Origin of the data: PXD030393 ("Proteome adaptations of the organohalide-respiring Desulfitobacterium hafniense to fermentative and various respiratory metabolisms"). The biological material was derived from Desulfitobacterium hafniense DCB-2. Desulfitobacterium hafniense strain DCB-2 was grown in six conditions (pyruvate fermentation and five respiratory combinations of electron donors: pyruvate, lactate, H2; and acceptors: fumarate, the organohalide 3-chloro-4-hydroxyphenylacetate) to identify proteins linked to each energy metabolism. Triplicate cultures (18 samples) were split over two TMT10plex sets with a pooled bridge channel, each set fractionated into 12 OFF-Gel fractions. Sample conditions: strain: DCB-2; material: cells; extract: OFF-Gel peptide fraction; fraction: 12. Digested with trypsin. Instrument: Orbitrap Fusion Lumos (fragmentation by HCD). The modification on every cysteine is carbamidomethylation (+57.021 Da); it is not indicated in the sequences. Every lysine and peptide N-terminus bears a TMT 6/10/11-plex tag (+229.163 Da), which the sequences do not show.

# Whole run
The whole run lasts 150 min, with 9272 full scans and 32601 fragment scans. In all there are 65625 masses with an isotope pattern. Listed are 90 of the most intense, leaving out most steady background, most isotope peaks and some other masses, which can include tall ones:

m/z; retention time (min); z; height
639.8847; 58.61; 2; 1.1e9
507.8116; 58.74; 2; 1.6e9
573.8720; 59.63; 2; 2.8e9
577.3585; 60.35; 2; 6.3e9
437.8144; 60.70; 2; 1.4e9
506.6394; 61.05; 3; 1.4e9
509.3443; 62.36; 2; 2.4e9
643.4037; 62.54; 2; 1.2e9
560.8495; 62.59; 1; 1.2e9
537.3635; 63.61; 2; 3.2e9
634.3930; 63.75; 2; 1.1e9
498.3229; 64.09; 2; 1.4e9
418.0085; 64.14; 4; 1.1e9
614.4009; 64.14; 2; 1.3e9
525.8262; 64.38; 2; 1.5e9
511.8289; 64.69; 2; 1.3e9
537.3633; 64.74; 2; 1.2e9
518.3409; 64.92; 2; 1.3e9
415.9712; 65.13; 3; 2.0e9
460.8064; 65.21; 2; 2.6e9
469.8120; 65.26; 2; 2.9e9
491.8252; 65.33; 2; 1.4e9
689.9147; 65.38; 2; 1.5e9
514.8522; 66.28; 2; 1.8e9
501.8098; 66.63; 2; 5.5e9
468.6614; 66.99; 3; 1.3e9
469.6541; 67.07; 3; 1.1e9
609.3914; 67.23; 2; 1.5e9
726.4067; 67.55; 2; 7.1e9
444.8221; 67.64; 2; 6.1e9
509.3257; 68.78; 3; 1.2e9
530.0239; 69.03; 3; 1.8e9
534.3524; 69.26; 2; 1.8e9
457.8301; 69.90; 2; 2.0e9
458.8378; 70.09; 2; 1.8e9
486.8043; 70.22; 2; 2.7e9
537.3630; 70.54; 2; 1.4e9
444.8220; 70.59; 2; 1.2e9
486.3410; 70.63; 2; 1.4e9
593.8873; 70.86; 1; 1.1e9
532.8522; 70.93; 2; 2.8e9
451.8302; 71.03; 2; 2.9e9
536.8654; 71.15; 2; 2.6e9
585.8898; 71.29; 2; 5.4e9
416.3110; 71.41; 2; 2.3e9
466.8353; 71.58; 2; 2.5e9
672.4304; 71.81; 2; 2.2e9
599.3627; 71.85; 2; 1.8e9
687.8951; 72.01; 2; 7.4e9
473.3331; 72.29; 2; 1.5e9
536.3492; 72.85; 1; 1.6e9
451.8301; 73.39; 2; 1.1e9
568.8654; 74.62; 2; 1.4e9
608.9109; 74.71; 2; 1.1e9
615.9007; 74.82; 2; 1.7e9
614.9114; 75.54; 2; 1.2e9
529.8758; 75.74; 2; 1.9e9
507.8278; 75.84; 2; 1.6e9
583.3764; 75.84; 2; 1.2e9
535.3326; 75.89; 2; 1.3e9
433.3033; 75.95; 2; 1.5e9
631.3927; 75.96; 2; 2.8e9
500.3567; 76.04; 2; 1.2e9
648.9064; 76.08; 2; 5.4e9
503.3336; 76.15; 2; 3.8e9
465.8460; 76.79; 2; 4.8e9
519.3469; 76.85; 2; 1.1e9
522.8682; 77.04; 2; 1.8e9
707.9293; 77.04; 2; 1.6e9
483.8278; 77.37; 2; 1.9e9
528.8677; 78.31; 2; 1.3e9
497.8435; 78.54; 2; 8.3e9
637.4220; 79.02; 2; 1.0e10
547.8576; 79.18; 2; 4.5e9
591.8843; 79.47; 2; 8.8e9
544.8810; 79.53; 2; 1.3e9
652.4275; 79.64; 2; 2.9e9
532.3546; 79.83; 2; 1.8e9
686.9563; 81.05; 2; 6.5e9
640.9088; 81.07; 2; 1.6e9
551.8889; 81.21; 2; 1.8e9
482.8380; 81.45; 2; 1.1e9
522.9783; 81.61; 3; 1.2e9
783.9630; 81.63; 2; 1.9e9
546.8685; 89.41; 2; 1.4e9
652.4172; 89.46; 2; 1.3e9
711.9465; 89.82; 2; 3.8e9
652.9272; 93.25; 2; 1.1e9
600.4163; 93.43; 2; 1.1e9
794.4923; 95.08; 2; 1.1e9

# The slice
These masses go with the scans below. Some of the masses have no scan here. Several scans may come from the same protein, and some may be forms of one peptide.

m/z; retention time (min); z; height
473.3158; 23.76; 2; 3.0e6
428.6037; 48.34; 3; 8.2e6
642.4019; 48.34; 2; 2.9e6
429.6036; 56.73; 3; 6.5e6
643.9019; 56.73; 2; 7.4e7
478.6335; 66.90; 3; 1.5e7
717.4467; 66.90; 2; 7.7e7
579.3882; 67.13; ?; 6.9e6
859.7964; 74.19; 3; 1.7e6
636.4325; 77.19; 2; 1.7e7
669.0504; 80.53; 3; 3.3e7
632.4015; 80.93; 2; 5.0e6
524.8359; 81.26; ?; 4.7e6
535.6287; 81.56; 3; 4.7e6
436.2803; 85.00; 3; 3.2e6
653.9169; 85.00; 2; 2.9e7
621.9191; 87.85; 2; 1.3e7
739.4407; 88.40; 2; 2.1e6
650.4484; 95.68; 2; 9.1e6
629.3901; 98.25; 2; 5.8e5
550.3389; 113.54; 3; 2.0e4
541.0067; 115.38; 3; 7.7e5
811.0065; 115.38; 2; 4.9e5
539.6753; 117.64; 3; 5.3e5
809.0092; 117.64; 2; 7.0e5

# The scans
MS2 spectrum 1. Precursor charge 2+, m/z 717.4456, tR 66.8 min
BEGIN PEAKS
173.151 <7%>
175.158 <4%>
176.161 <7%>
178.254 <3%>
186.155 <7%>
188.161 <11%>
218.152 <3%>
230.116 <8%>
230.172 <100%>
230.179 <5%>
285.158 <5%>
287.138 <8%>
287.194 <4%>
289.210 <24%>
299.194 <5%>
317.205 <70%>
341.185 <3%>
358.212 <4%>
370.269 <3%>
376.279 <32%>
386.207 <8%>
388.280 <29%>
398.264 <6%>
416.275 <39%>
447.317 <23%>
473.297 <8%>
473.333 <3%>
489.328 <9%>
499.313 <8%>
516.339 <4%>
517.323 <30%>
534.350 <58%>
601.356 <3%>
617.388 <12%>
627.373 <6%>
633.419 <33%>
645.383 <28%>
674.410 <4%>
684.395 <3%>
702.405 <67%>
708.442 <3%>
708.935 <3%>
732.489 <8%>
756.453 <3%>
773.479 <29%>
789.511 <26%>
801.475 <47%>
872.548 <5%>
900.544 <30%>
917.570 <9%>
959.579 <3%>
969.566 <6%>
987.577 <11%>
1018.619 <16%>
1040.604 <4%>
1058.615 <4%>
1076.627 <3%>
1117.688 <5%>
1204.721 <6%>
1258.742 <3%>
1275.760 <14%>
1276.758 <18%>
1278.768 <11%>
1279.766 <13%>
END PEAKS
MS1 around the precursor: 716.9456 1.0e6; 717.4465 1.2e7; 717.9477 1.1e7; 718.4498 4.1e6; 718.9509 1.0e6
Peptide: SVTQGVVSAK
Reliability: 0.99
Assigned peaks: y1 +K (376.279), y2 +A (447.317), y3 +S (534.350), y4 +V (633.419), y5 +V (732.489), y6 +G (789.511), y7 +Q (917.570), y8 +T (1018.619), y9 +V (1117.688), b1 +S (317.205), b2 +V (416.275), b3 +T (517.323), b4 +Q (645.383), b5 +G (702.405), b6 +V (801.475), b7 +V (900.544), b8 +S (987.577), b9 +A (1058.615), y3-H2O (516.339), b2-H2O (398.264), b3-H2O (499.313), b4-H2O (627.373), b5-H2O (684.395), b8-H2O (969.566), b9-H2O (1040.604), a1 (289.210), a2 (388.280), a3 (489.328), a4 (617.388), a5 (674.410), a6 (773.479), a7 (872.548), a8 (959.579), precursor-H2O²⁺ (708.442), precursor-NH3²⁺ (708.935), internal-TQ (230.116), internal-QGV (285.158), internal-TQG (287.138), internal-VTQG (386.207), cleaved tag (230.172)

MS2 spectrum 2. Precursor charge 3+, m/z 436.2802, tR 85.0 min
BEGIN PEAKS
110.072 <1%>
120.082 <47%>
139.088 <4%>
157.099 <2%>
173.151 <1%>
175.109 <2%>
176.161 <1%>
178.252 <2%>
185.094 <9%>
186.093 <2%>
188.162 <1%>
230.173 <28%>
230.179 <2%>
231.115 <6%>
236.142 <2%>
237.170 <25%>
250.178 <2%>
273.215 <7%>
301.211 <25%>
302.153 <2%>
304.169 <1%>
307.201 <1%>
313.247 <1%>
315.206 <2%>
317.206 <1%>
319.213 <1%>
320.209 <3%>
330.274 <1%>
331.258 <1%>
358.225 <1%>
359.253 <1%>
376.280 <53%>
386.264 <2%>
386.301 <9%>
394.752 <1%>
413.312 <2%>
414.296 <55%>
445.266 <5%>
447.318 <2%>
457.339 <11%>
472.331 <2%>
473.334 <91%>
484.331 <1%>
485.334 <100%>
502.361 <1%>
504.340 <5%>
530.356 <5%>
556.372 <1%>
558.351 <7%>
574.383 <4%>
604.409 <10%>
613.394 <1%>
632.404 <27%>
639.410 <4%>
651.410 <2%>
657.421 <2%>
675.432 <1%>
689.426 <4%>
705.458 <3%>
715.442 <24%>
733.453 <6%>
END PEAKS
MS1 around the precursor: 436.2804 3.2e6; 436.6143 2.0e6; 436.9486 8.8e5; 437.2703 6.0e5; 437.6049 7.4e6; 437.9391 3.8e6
Peptide: ALAFTTPK
Reliability: 0.99
Assigned peaks: y1 +K (376.280), y2 +P (473.334), y2²⁺ (237.170), y3 +T (574.383), y4 +T (675.432), b1 +A (301.211), b2 +L (414.296), b3 +A (485.334), b4 +F (632.404), b5 +T (733.453), y1-NH3 (359.253), y3-H2O (556.372), y4-H2O (657.421), b5-H2O (715.442), a1 (273.215), a2 (386.301), a3 (457.339), a4 (604.409), a5 (705.458), imm F (120.082), cleaved tag (230.173)

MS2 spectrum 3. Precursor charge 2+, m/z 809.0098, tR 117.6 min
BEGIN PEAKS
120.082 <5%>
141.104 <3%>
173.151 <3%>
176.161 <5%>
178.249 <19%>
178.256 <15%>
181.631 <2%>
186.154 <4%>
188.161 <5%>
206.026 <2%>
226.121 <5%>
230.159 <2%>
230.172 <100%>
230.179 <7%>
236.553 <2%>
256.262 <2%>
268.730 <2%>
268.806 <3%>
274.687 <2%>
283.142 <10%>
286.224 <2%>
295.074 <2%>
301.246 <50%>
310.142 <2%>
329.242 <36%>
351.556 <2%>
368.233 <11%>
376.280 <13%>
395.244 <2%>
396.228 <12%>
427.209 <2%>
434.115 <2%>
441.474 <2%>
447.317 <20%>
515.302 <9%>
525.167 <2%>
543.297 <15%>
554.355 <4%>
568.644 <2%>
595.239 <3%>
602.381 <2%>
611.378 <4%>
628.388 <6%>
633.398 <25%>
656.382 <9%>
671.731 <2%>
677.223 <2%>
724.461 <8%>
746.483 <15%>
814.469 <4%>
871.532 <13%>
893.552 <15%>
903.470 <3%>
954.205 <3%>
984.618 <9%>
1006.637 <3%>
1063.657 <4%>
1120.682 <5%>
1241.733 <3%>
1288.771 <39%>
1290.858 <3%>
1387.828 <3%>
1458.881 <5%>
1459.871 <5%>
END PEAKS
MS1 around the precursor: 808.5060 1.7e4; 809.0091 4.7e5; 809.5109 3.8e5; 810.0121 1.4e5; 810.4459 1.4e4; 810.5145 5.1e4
Peptide: VPAGGLFLWAK
Reliability: 0.99
Assigned peaks: y1 +K (376.280), y2 +A (447.317), y3 +W (633.398), y4 +L (746.483), y5 +F (893.552), y6 +L (1006.637), y7 +G (1063.657), y8 +G (1120.682), y10 +PA (1288.771), b1 +V (329.242), b4 +PAG (554.355), b5 +G (611.378), b6 +L (724.461), b7 +F (871.532), b8 +L (984.618), b10 +WA (1241.733), a1 (301.246), internal-PAG (226.121), internal-PAGG (283.142), internal-PAGGL (396.228), internal-PAGGLF (543.297), imm F (120.082), cleaved tag (230.172)

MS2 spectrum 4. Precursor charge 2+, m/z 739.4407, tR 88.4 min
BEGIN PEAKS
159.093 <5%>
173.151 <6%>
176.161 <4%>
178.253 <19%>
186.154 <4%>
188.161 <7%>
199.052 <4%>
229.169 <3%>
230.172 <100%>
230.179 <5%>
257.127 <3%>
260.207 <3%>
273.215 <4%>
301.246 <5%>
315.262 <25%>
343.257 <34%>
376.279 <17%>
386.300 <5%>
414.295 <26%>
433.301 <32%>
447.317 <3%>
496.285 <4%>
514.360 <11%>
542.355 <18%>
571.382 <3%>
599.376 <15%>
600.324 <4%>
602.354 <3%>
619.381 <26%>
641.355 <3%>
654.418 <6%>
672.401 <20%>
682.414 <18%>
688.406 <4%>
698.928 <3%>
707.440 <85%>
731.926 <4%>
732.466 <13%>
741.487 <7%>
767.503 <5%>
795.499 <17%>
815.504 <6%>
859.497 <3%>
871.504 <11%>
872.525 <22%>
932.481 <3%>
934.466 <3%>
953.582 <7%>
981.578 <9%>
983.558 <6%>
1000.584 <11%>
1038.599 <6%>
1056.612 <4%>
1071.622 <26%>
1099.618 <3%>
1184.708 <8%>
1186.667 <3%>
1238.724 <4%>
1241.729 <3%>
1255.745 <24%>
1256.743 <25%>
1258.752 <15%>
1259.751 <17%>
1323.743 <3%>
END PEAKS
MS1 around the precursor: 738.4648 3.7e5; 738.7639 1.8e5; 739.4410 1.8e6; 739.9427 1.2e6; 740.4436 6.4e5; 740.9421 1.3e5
Peptide: LAQGM(+15.99)LWGK
Reliability: 0.99
Assigned peaks: y1 +K (376.279), y2 +G (433.301), y3 +W (619.381), y4 +L (732.466), b1 +L (343.257), b2 +A (414.295), b3 +Q (542.355), b4 +G (599.376), b6 +M(+15.99)L (859.497), y3-NH3 (602.354), y5-CH4SO (815.504), y6-CH4SO (872.525), y7-CH4SO (1000.584), y8-CH4SO (1071.622), b5-CH4SO (682.414), b6-CH4SO (795.499), b7-CH4SO (981.578), b8-CH4SO (1038.599), a1 (315.262), a2 (386.300), a3 (514.360), a4 (571.382), precursor-CH4SO²⁺ (707.440), internal-AQG (257.127), imm W (159.093), cleaved tag (230.172)

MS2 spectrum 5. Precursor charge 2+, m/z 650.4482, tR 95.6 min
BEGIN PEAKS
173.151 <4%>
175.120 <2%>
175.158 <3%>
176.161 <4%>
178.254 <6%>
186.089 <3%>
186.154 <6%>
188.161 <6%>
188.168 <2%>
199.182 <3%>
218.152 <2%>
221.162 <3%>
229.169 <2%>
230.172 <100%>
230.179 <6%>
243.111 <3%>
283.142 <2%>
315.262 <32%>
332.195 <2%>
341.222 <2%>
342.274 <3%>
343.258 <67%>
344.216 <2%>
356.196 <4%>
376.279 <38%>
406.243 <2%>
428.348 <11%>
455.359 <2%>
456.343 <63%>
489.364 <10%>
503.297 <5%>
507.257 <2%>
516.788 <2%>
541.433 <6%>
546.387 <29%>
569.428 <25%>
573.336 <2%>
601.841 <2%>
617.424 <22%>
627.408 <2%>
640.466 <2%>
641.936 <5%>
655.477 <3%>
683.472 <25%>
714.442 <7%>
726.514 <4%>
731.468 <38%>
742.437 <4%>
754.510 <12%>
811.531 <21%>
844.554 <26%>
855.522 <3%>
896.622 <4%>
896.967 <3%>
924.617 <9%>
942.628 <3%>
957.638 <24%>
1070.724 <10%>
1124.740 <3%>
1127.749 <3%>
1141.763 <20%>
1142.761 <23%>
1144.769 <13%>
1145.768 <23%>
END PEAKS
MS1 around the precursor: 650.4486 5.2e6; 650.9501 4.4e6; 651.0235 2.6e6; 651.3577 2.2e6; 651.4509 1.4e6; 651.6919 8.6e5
Peptide: LLINAGIK
Reliability: 0.99
Assigned peaks: y1 +K (376.279), y2 +I (489.364), y3 +G (546.387), y4 +A (617.424), y5 +N (731.468), y6 +I (844.554), y7 +L (957.638), b1 +L (343.258), b2 +L (456.343), b3 +I (569.428), b4 +N (683.472), b5 +A (754.510), b6 +G (811.531), b7 +I (924.617), y5-NH3 (714.442), a1 (315.262), a2 (428.348), a3 (541.433), a4 (655.477), a5 (726.514), a7 (896.622), precursor-NH3²⁺ (641.936), internal-NA (186.089), internal-NAG (243.111), internal-LIN (341.222), internal-INAG (356.196), cleaved tag (230.172)

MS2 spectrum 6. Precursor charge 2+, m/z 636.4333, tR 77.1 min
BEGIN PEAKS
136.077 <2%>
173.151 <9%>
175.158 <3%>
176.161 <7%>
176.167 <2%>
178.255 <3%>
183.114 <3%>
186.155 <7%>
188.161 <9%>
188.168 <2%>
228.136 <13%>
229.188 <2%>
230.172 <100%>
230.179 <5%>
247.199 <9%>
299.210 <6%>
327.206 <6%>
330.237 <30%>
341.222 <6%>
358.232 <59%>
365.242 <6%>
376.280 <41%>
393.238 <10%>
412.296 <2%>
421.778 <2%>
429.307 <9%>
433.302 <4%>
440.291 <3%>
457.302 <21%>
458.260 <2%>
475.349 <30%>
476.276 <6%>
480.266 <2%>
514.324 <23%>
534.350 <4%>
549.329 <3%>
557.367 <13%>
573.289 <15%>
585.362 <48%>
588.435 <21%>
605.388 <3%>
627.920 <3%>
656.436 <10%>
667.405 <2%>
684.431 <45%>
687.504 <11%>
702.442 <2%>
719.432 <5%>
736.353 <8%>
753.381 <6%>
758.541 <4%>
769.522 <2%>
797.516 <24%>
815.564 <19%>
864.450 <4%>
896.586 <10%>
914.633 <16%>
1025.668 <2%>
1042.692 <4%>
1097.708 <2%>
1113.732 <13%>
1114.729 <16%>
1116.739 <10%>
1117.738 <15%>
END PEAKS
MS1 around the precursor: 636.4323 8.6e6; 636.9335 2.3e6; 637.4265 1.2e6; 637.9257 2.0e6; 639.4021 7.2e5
Peptide: QVGAVIVK
Reliability: 0.99
Assigned peaks: y1 +K (376.280), y2 +V (475.349), y3 +I (588.435), y4 +V (687.504), y5 +A (758.541), y6 +G (815.564), y7 +V (914.633), b1 +Q (358.232), b2 +V (457.302), b3 +G (514.324), b4 +A (585.362), b5 +V (684.431), b6 +I (797.516), b7 +V (896.586), b5-NH3 (667.405), a1 (330.237), a2 (429.307), a4 (557.367), a5 (656.436), a6 (769.522), precursor-NH3²⁺ (627.920), internal-VGA (228.136), internal-VGAV (327.206), internal-GAVI (341.222), cleaved tag (230.172)

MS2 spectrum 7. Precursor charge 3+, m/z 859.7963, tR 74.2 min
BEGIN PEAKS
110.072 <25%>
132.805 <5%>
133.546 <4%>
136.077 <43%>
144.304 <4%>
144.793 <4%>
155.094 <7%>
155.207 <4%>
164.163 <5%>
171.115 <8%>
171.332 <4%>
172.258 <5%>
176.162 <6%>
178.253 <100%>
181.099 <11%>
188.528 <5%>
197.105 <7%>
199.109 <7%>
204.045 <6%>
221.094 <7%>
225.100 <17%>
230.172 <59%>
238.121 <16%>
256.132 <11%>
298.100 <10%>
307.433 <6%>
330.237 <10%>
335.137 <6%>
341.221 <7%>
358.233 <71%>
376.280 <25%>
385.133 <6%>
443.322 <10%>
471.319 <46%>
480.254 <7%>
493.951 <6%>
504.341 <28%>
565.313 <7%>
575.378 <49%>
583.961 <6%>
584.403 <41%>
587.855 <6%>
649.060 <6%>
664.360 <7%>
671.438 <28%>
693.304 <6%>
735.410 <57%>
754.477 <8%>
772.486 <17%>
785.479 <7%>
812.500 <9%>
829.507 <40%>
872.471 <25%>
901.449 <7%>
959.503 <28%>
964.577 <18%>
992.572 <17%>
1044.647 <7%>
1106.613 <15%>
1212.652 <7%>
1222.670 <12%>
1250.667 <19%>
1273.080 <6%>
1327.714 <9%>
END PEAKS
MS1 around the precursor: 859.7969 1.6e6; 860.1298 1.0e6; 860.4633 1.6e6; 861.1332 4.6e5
Peptide: QILSTGYNGSPTGLSHCAQK
Reliability: 0.99
Assigned peaks: y1 +K (376.280), y2 +Q (504.341), y3 +A (575.378), y4 +C (735.410), y5 +H (872.471), y6 +S (959.503), y6²⁺ (480.254), y8²⁺ +GL (565.313), y10 +PT (1327.714), y10²⁺ (664.360), b1 +Q (358.233), b2 +I (471.319), b3 +L (584.403), b4 +S (671.438), b5 +T (772.486), b6 +G (829.507), b7 +Y (992.572), b8 +N (1106.613), b10 +GS (1250.667), y9-H2O (1212.652), b5-H2O (754.477), a1 (330.237), a2 (443.322), a7 (964.577), a10 (1222.670), internal-GL (171.115), internal-PT-H2O (181.099), internal-SH-CO (197.105), internal-PT (199.109), internal-GY (221.094), internal-SH (225.100), internal-PTG-H2O (238.121), internal-PTG (256.132), internal-HC (298.100), internal-GYN (335.137), internal-SHC (385.133), imm H (110.072), imm Y (136.077), cleaved tag (230.172)

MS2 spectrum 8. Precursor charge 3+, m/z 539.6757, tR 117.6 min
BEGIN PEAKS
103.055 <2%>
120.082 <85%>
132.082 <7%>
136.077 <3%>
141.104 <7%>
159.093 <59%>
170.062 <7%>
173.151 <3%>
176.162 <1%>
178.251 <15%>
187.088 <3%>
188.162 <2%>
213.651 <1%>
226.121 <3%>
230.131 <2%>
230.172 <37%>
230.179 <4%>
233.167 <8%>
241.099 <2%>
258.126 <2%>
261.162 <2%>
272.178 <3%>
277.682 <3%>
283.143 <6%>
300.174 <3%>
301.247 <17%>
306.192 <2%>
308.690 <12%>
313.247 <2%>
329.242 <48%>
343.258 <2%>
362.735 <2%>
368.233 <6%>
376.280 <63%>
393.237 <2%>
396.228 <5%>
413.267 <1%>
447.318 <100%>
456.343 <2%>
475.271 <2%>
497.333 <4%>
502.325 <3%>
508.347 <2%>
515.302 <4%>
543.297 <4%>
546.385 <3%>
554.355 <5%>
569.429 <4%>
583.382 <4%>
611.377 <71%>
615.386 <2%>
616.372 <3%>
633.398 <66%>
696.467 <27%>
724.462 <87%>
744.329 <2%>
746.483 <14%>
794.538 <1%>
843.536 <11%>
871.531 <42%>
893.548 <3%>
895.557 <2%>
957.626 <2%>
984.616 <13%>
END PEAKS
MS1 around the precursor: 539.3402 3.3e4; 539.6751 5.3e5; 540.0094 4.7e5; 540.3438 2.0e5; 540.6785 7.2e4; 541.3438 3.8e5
The same neutral mass as scan 3, in a different charge state and at about the same time. Shared peaks include that scan's b6, b7, b8, y1, y2, y3, y4 and y5.
Peptide: VPAGGLFLWAK
Reliability: 0.99
Assigned peaks: y1 +K (376.280), y2 +A (447.318), y3 +W (633.398), y4 +L (746.483), y5 +F (893.548), b1 +V (329.242), b3 +PA (497.333), b4 +G (554.355), b5 +G (611.377), b6 +L (724.462), b7 +F (871.531), b8 +L (984.616), y3-H2O (615.386), y3-NH3 (616.372), y3-NH3²⁺ (308.690), a1 (301.247), a5 (583.382), a6 (696.467), a7 (843.536), internal-PAG (226.121), internal-WA-CO (230.131), internal-LF-CO (233.167), internal-WA (258.126), internal-LF (261.162), internal-LW-CO (272.178), internal-PAGG (283.143), internal-LW (300.174), internal-PAGGL (396.228), internal-PAGGLF (543.297), imm F (120.082), imm W (159.093), cleaved tag (230.172)

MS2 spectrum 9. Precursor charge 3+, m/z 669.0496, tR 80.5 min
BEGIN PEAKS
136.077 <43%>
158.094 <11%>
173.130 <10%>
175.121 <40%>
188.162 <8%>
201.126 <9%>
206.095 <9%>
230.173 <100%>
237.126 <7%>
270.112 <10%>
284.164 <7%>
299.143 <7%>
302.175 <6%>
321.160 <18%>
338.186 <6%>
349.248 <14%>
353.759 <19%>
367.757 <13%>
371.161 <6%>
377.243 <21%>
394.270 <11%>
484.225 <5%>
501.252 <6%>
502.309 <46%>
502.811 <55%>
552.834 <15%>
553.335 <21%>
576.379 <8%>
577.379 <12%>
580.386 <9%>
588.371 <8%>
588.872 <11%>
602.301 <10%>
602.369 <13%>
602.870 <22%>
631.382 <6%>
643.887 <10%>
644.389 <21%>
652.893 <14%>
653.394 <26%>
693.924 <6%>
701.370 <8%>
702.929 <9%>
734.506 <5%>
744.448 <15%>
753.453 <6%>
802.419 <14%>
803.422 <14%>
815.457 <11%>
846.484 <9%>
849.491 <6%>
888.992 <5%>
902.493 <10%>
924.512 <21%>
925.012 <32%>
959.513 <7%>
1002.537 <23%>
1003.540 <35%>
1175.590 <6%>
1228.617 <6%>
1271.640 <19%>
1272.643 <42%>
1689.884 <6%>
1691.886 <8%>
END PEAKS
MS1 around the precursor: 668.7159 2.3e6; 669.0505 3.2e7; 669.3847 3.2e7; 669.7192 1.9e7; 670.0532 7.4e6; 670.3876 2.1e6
Peptide: FKPGDTVTVTYYR
Reliability: 0.99
Assigned peaks: y1 +R (175.121), y2 +Y (338.186), y3 +Y (501.252), y4 +T (602.301), y5 +V (701.370), y6 +T (802.419), y8 +TV (1002.537), y11 +PGD (1271.640), b1 +F (377.243), b2 +K (734.506), b2²⁺ (367.757), b5²⁺ +PGD (502.309), b6²⁺ +T (552.834), b7²⁺ +V (602.369), b8²⁺ +T (652.893), y1-NH3 (158.094), y2-NH3 (321.160), y3-NH3 (484.225), b8-H2O²⁺ (643.887), a1 (349.248), internal-PGD (270.112), internal-TVT-H2O (284.164), internal-TVT (302.175), internal-PGDT (371.161), imm Y (136.077), cleaved tag (230.173), b5²⁺ M+1 (502.811), y6 M+1 (803.422)

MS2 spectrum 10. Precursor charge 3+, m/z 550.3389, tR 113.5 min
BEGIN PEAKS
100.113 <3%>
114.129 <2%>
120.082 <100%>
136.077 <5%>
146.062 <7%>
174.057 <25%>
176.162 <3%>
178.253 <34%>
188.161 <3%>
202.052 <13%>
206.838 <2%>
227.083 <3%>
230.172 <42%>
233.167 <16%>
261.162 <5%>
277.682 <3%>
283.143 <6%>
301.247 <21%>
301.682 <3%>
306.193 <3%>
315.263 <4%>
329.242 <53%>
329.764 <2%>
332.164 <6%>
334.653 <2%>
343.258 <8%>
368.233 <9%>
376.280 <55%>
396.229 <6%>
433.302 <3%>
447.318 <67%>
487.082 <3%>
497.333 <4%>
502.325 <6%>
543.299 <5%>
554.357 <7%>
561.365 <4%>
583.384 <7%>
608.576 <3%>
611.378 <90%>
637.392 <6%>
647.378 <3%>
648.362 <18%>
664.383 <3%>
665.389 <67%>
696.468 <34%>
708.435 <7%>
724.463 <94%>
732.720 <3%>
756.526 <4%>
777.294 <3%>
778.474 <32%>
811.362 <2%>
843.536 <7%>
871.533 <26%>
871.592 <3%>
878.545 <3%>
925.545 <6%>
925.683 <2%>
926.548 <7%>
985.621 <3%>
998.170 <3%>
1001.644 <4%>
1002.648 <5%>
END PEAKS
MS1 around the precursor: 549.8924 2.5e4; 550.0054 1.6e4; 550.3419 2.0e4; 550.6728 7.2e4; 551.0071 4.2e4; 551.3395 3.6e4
Against scan 8, this peptide measures about 31.99 Da heavier. The peaks in common include scan 8's b1, b3, b4, b5, b6, b7, y1 and y2. Moved by the same mass: that scan's y3 to 665.389, y4 to 778.474, y5 to 925.545.
Peptide: VPAGGLFLW(+31.99)AK
Reliability: 0.90
Assigned peaks: y1 +K (376.280), y2 +A (447.318), y3 +W(+31.99) (665.389), y4 +L (778.474), y5 +F (925.545), b1 +V (329.242), b3 +PA (497.333), b4 +G (554.357), b5 +G (611.378), b6 +L (724.463), b7 +F (871.533), y3-H2O (647.378), y3-NH3 (648.362), a1 (301.247), a5 (583.384), a6 (696.468), a7 (843.536), internal-LF-CO (233.167), internal-LF (261.162), internal-PAGG (283.143), internal-LW(+31.99) (332.164), internal-PAGGL (396.229), internal-PAGGLF (543.299), imm F (120.082), cleaved tag (230.172)

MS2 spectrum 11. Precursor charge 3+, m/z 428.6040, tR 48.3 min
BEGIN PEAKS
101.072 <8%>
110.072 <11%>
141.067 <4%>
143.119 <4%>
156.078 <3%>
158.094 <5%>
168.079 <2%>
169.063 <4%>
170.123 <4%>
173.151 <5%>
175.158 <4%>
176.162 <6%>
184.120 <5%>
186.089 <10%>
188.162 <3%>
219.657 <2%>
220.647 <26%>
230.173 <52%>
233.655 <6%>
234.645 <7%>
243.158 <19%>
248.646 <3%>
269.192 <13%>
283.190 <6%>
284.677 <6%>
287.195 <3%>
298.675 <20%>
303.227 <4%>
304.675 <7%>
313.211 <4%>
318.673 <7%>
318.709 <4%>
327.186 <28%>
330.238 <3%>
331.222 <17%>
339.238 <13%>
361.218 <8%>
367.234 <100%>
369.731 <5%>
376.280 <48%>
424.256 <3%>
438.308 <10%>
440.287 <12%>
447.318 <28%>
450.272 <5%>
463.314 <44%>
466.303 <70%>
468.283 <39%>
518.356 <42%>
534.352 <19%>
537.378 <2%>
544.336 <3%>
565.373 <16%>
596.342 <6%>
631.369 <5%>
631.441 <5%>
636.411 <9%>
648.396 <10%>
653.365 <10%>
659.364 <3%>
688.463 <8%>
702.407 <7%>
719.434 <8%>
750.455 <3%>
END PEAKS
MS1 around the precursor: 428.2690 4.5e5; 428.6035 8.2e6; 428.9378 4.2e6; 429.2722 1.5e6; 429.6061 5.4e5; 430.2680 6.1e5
Peptide: HVVANASK
Reliability: 0.99
Assigned peaks: y1 +K (376.280), y2 +S (463.314), y3 +A (534.352), y4 +N (648.396), y5 +A (719.434), b1 +H (367.234), b1²⁺ (184.120), b2 +V (466.303), b2²⁺ (233.655), b3 +V (565.373), b3²⁺ (283.190), b4 +A (636.411), b4²⁺ (318.709), b5 +N (750.455), y4-NH3 (631.369), y5-NH3 (702.407), a1 (339.238), a2 (438.308), a3 (537.378), internal-AN-CO (158.094), internal-AN (186.089), imm H (110.072), cleaved tag (230.173)

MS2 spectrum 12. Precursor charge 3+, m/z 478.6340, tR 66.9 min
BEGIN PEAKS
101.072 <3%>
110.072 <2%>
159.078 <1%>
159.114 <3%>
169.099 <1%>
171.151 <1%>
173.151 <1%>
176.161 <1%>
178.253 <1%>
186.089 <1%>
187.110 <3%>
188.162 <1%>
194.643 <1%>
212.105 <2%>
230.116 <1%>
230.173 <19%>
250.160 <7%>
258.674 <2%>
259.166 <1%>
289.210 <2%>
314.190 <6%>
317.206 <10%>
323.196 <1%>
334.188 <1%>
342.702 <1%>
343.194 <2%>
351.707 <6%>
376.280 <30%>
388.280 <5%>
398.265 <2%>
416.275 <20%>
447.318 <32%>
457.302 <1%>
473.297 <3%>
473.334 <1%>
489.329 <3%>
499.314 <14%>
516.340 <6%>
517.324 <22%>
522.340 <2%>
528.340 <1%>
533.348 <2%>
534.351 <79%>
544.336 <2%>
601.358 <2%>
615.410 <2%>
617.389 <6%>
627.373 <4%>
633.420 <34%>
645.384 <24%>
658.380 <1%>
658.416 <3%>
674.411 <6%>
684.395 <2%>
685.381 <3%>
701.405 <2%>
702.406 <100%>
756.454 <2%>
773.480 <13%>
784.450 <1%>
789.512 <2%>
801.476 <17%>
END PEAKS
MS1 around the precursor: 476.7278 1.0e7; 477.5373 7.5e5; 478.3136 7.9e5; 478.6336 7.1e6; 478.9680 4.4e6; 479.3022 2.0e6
The same neutral mass as scan 1, at another charge and at about the same time. Shared peaks include that scan's b4, b5, b6, y1, y2, y3, y4 and y6.
Peptide: SVTQGVVSAK
Reliability: 0.99
Assigned peaks: y1 +K (376.280), y2 +A (447.318), y3 +S (534.351), y4 +V (633.420), y6 +GV (789.512), b1 +S (317.206), b2 +V (416.275), b3 +T (517.324), b4 +Q (645.384), b5 +G (702.406), b6 +V (801.476), y3-H2O (516.340), y3-H2O²⁺ (258.674), y3-NH3²⁺ (259.166), y4-H2O (615.410), b2-H2O (398.265), b3-H2O (499.314), b4-H2O (627.373), b5-H2O (684.395), b5-NH3 (685.381), b6-NH3 (784.450), a1 (289.210), a2 (388.280), a3 (489.329), a4 (617.389), a5 (674.411), a6 (773.480), internal-SA (159.078), internal-VS-CO (159.114), internal-VS-H2O (169.099), internal-QG (186.089), internal-VS (187.110), internal-TQ-H2O (212.105), internal-TQ (230.116), imm Q (101.072), cleaved tag (230.173)

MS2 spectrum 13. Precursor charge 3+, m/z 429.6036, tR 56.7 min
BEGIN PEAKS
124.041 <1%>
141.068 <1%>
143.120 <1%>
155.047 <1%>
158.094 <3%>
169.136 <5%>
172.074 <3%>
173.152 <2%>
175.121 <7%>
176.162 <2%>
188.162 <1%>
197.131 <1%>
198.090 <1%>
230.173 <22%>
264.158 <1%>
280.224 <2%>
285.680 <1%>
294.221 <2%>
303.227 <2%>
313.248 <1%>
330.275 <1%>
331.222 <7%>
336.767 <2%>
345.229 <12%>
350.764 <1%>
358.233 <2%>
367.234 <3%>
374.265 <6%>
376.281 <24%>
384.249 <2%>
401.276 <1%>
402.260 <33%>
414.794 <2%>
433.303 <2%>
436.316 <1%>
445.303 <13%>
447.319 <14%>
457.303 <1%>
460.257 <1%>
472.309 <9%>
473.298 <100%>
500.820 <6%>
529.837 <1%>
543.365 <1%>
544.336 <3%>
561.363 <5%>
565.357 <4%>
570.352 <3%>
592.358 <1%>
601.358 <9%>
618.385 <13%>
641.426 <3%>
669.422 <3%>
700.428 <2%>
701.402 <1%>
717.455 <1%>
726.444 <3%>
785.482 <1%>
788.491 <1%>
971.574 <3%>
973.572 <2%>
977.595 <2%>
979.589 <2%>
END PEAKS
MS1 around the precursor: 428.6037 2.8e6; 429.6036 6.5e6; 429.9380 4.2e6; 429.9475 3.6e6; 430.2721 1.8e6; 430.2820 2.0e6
Peptide: TAAPVGNAK
Reliability: 0.99
Assigned peaks: y1 +K (376.281), y2 +A (447.319), y3 +N (561.363), y4 +G (618.385), y5 +V (717.455), b1 +T (331.222), b2 +A (402.260), b3 +A (473.298), b4 +P (570.352), b5 +V (669.422), b6 +G (726.444), y3-NH3 (544.336), y4-NH3 (601.358), y5-NH3 (700.428), b2-H2O (384.249), a1 (303.227), a2 (374.265), a3 (445.303), a5 (641.426), internal-PV-CO (169.136), internal-GN (172.074), internal-PV (197.131), cleaved tag (230.173)

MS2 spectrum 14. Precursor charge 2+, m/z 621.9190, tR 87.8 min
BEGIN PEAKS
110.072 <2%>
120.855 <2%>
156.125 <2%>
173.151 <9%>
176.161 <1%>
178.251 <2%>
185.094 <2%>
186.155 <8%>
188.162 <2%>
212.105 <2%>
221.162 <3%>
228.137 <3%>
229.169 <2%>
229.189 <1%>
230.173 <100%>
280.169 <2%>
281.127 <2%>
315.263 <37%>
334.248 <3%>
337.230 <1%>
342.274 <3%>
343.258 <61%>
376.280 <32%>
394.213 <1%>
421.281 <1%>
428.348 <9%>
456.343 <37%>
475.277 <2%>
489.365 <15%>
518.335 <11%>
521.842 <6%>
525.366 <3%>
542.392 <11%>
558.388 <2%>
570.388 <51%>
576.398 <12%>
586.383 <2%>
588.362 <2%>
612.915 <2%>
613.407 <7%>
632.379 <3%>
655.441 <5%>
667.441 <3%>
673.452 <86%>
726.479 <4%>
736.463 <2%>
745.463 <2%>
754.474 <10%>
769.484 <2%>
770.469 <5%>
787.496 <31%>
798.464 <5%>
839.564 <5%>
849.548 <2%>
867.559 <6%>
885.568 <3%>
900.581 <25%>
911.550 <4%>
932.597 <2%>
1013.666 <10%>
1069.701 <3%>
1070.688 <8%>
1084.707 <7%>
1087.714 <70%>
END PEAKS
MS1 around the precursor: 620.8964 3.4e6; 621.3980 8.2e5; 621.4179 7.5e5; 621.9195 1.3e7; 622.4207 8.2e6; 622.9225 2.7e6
Peptide: LLNPSLK
Reliability: 0.99
Assigned peaks: y1 +K (376.280), y2 +L (489.365), y3 +S (576.398), y4 +P (673.452), y4²⁺ (337.230), y5 +N (787.496), y6 +L (900.581), b1 +L (343.258), b2 +L (456.343), b3 +N (570.388), b4 +P (667.441), b5 +S (754.474), b6 +L (867.559), y3-H2O (558.388), y4-H2O (655.441), y5-H2O (769.484), y5-NH3 (770.469), b5-H2O (736.463), b6-H2O (849.548), a1 (315.263), a2 (428.348), a3 (542.392), a5 (726.479), a6 (839.564), precursor-H2O²⁺ (612.915), precursor-NH3²⁺ (613.407), internal-PS (185.094), internal-NP (212.105), internal-LN (228.137), cleaved tag (230.173)

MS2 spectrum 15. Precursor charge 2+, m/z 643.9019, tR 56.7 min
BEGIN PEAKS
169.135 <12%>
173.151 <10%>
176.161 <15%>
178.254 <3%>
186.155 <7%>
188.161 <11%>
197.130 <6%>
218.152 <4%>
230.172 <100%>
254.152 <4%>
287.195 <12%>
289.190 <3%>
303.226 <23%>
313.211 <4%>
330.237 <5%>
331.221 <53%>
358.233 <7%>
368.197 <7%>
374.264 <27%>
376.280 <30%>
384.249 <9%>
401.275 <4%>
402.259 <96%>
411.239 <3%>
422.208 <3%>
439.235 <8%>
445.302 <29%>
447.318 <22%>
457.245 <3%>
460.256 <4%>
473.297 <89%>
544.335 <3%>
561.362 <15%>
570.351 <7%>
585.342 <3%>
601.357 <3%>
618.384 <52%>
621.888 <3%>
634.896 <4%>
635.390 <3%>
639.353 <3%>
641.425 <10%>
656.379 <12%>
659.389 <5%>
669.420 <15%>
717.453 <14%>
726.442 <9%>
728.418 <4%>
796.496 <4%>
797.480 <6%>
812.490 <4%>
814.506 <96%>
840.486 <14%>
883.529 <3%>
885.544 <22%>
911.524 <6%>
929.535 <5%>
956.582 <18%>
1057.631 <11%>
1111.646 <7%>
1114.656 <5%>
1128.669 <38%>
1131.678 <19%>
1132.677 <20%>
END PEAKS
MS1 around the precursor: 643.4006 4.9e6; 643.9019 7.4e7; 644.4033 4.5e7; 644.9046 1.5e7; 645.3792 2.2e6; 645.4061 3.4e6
The same neutral mass as scan 13, at another charge and at about the same time. The peaks in common include that scan's b4, b5, b6, y1, y2, y3, y4 and y5.
Peptide: TAAPVGNAK
Reliability: 0.99
Assigned peaks: y1 +K (376.280), y2 +A (447.318), y3 +N (561.362), y4 +G (618.384), y5 +V (717.453), y6 +P (814.506), y7 +A (885.544), y8 +A (956.582), b1 +T (331.221), b2 +A (402.259), b3 +A (473.297), b4 +P (570.351), b5 +V (669.420), b6 +G (726.442), b7 +N (840.486), b8 +A (911.524), y3-NH3 (544.335), y4-NH3 (601.357), y6-NH3 (797.480), b2-H2O (384.249), a1 (303.226), a2 (374.264), a3 (445.302), a5 (641.425), a7 (812.490), a8 (883.529), precursor-H2O²⁺ (634.896), precursor-NH3²⁺ (635.390), internal-PV-CO (169.135), internal-PV (197.130), internal-PVG (254.152), internal-PVGN (368.197), internal-PVGNA (439.235), cleaved tag (230.172)

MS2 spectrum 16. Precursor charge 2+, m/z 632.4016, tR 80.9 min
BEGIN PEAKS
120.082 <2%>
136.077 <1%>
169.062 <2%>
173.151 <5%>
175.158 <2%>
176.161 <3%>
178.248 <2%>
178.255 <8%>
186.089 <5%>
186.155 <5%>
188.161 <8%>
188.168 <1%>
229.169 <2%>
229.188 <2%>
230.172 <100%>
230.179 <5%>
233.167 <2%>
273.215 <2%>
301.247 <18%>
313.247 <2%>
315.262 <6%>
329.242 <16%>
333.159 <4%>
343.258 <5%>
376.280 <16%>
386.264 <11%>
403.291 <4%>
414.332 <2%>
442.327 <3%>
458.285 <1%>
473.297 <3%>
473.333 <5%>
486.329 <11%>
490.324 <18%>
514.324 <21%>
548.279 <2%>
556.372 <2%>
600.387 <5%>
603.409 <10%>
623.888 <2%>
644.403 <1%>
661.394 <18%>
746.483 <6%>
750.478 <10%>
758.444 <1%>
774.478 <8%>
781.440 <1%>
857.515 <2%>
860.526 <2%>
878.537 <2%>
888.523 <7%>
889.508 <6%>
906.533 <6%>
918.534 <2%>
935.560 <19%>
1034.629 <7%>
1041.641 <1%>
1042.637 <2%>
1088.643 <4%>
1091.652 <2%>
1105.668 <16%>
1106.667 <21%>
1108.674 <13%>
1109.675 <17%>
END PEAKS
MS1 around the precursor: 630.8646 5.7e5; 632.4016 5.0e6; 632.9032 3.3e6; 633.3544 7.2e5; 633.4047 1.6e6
Peptide: VGQFINK
Reliability: 0.99
Assigned peaks: y1 +K (376.280), y2 +N (490.324), y3 +I (603.409), y4 +F (750.478), y5 +Q (878.537), y6 +G (935.560), b1 +V (329.242), b2 +G (386.264), b3 +Q (514.324), b4 +F (661.394), b5 +I (774.478), b6 +N (888.523), y2-NH3 (473.297), y6-NH3 (918.534), a1 (301.247), a3 (486.329), a5 (746.483), a6 (860.526), precursor-NH3²⁺ (623.888), internal-GQF (333.159), imm F (120.082), cleaved tag (230.172)

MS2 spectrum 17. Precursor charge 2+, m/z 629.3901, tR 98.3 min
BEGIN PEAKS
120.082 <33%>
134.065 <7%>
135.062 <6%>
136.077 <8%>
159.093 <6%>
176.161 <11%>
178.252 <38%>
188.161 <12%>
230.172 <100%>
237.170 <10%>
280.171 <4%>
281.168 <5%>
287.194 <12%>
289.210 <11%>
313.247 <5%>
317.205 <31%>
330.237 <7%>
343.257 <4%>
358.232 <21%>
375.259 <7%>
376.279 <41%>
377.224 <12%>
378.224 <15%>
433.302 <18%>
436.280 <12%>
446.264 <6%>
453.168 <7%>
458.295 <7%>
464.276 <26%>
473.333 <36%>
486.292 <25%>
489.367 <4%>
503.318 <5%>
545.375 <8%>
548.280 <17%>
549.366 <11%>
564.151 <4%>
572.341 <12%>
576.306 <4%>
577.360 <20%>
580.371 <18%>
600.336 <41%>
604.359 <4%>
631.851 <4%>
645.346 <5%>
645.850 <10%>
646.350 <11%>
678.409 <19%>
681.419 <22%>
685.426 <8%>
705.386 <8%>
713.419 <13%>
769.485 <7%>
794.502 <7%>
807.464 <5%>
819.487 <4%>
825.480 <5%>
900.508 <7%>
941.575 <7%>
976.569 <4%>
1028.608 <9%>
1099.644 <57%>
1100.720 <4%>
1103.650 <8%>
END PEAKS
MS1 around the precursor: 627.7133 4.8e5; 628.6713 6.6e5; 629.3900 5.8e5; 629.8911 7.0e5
Peptide: SFLTFGK
Reliability: 0.99
Assigned peaks: y1 +K (376.279), y2 +G (433.302), y3 +F (580.371), y4 +T (681.419), y5 +L (794.502), y6 +F (941.575), b1 +S (317.205), b2 +F (464.276), b3 +L (577.360), b4 +T (678.409), b5 +F (825.480), b2-H2O (446.264), b5-H2O (807.464), a1 (289.210), a2 (436.280), a3 (549.366), imm F (120.082), cleaved tag (230.172)

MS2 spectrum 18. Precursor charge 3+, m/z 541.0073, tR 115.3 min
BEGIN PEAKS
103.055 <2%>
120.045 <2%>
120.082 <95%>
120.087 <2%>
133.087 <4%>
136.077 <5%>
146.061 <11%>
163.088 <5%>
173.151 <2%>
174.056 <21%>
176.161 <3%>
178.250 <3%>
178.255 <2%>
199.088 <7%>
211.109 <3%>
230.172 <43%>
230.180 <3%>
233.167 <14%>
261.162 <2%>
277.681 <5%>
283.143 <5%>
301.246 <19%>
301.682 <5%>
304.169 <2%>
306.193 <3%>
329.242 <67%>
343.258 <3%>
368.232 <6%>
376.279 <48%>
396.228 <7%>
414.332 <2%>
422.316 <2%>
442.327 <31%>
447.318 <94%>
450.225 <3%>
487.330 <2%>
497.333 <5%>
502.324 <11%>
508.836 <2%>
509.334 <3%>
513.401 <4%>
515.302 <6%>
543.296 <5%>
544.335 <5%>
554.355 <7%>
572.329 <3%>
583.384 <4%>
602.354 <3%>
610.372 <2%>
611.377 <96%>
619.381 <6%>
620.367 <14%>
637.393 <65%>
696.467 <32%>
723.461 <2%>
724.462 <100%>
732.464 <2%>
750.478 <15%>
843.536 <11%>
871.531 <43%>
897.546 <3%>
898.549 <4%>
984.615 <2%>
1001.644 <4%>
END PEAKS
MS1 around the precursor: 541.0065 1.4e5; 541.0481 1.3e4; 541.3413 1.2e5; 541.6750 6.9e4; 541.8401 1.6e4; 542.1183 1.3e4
Relative to scan 8, the neutral mass is about 3.99 Da heavier. Recurring here: scan 8's b3, b4, b5, b6, b7, b8, y1 and y2. Shifted by that mass: that scan's y3 to 637.393, y4 to 750.478, y5 to 897.546.
Peptide: VPAGGLFLW(+3.99)AK
Reliability: 0.90
Assigned peaks: y1 +K (376.279), y2 +A (447.318), y3 +W(+3.99) (637.393), y4 +L (750.478), y5 +F (897.546), b1 +V (329.242), b3 +PA (497.333), b4 +G (554.355), b5 +G (611.377), b6 +L (724.462), b7 +F (871.531), b8 +L (984.615), y3-H2O (619.381), y3-NH3 (620.367), y4-H2O (732.464), a1 (301.246), a5 (583.384), a6 (696.467), a7 (843.536), internal-LF-CO (233.167), internal-LF (261.162), internal-PAGG (283.143), internal-LW(+3.99) (304.169), internal-PAGGL (396.228), internal-PAGGLF (543.296), imm F (120.082), cleaved tag (230.172)

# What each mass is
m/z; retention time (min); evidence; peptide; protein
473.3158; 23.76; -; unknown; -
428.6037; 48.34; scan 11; HVVANASK; 2-alkenal reductase (B8G0H3)
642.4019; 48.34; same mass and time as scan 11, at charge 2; HVVANASK; 2-alkenal reductase (B8G0H3)
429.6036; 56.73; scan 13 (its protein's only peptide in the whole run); TAAPVGNAK; GPR1/FUN34/yaaH family protein (B8FXG3) (rests on one peptide)
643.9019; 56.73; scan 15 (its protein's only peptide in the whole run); TAAPVGNAK; GPR1/FUN34/yaaH family protein (B8FXG3) (rests on one peptide)
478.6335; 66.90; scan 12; SVTQGVVSAK; 2-alkenal reductase (B8G0H3)
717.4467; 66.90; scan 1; SVTQGVVSAK; 2-alkenal reductase (B8G0H3)
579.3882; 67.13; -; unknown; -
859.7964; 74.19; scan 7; QILSTGYNGSPTGLSHCAQK; CMP/dCMP deaminase zinc-binding (B8FZ67)
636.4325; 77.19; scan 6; QVGAVIVK; CMP/dCMP deaminase zinc-binding (B8FZ67)
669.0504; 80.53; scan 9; FKPGDTVTVTYYR; 2-alkenal reductase (B8G0H3)
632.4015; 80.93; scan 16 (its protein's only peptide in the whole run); VGQFINK; DUF2798 domain-containing protein (B8FQJ1) (rests on one peptide)
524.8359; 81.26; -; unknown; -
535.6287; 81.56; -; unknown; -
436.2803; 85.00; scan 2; ALAFTTPK; Putative transcriptional regulator, GntR family (B8G2F6)
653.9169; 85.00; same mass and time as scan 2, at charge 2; ALAFTTPK; Putative transcriptional regulator, GntR family (B8G2F6)
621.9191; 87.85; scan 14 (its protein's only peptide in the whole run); LLNPSLK; Uncharacterized protein (B8FVX5) (rests on one peptide)
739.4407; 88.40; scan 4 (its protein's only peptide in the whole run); LAQGM(+15.99)LWGK; Tetratricopeptide repeat protein (B8FYW3) (rests on one peptide)
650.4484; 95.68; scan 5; LLINAGIK; CMP/dCMP deaminase zinc-binding (B8FZ67)
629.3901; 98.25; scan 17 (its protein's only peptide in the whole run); SFLTFGK; Polysulphide reductase NrfD (B8FZ25) (rests on one peptide)
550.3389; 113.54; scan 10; VPAGGLFLW(+31.99)AK; Putative transcriptional regulator, GntR family (B8G2F6)
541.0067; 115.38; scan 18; VPAGGLFLW(+3.99)AK; Putative transcriptional regulator, GntR family (B8G2F6)
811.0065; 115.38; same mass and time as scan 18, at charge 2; VPAGGLFLW(+3.99)AK; Putative transcriptional regulator, GntR family (B8G2F6)
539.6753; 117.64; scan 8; VPAGGLFLWAK; Putative transcriptional regulator, GntR family (B8G2F6)
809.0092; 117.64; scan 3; VPAGGLFLWAK; Putative transcriptional regulator, GntR family (B8G2F6)

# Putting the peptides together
- Scans 1, 9, 11 and 12: 3 peptides of 2-alkenal reductase (Dhaf_4915, B8G0H3). These scans cover residues 130-137, 202-211 and 356-368 of its 385 residues.
- Scans 2, 3, 8, 10 and 18: 2 peptides of Putative transcriptional regulator, GntR family (Dhaf_3288, B8G2F6). These scans cover residues 155-162 and 314-324 of its 386 residues.
- Scans 5, 6 and 7: 3 peptides of CMP/dCMP deaminase zinc-binding (Dhaf_4824, B8FZ67). These scans cover residues 30-37, 40-59 and 115-122 of its 155 residues.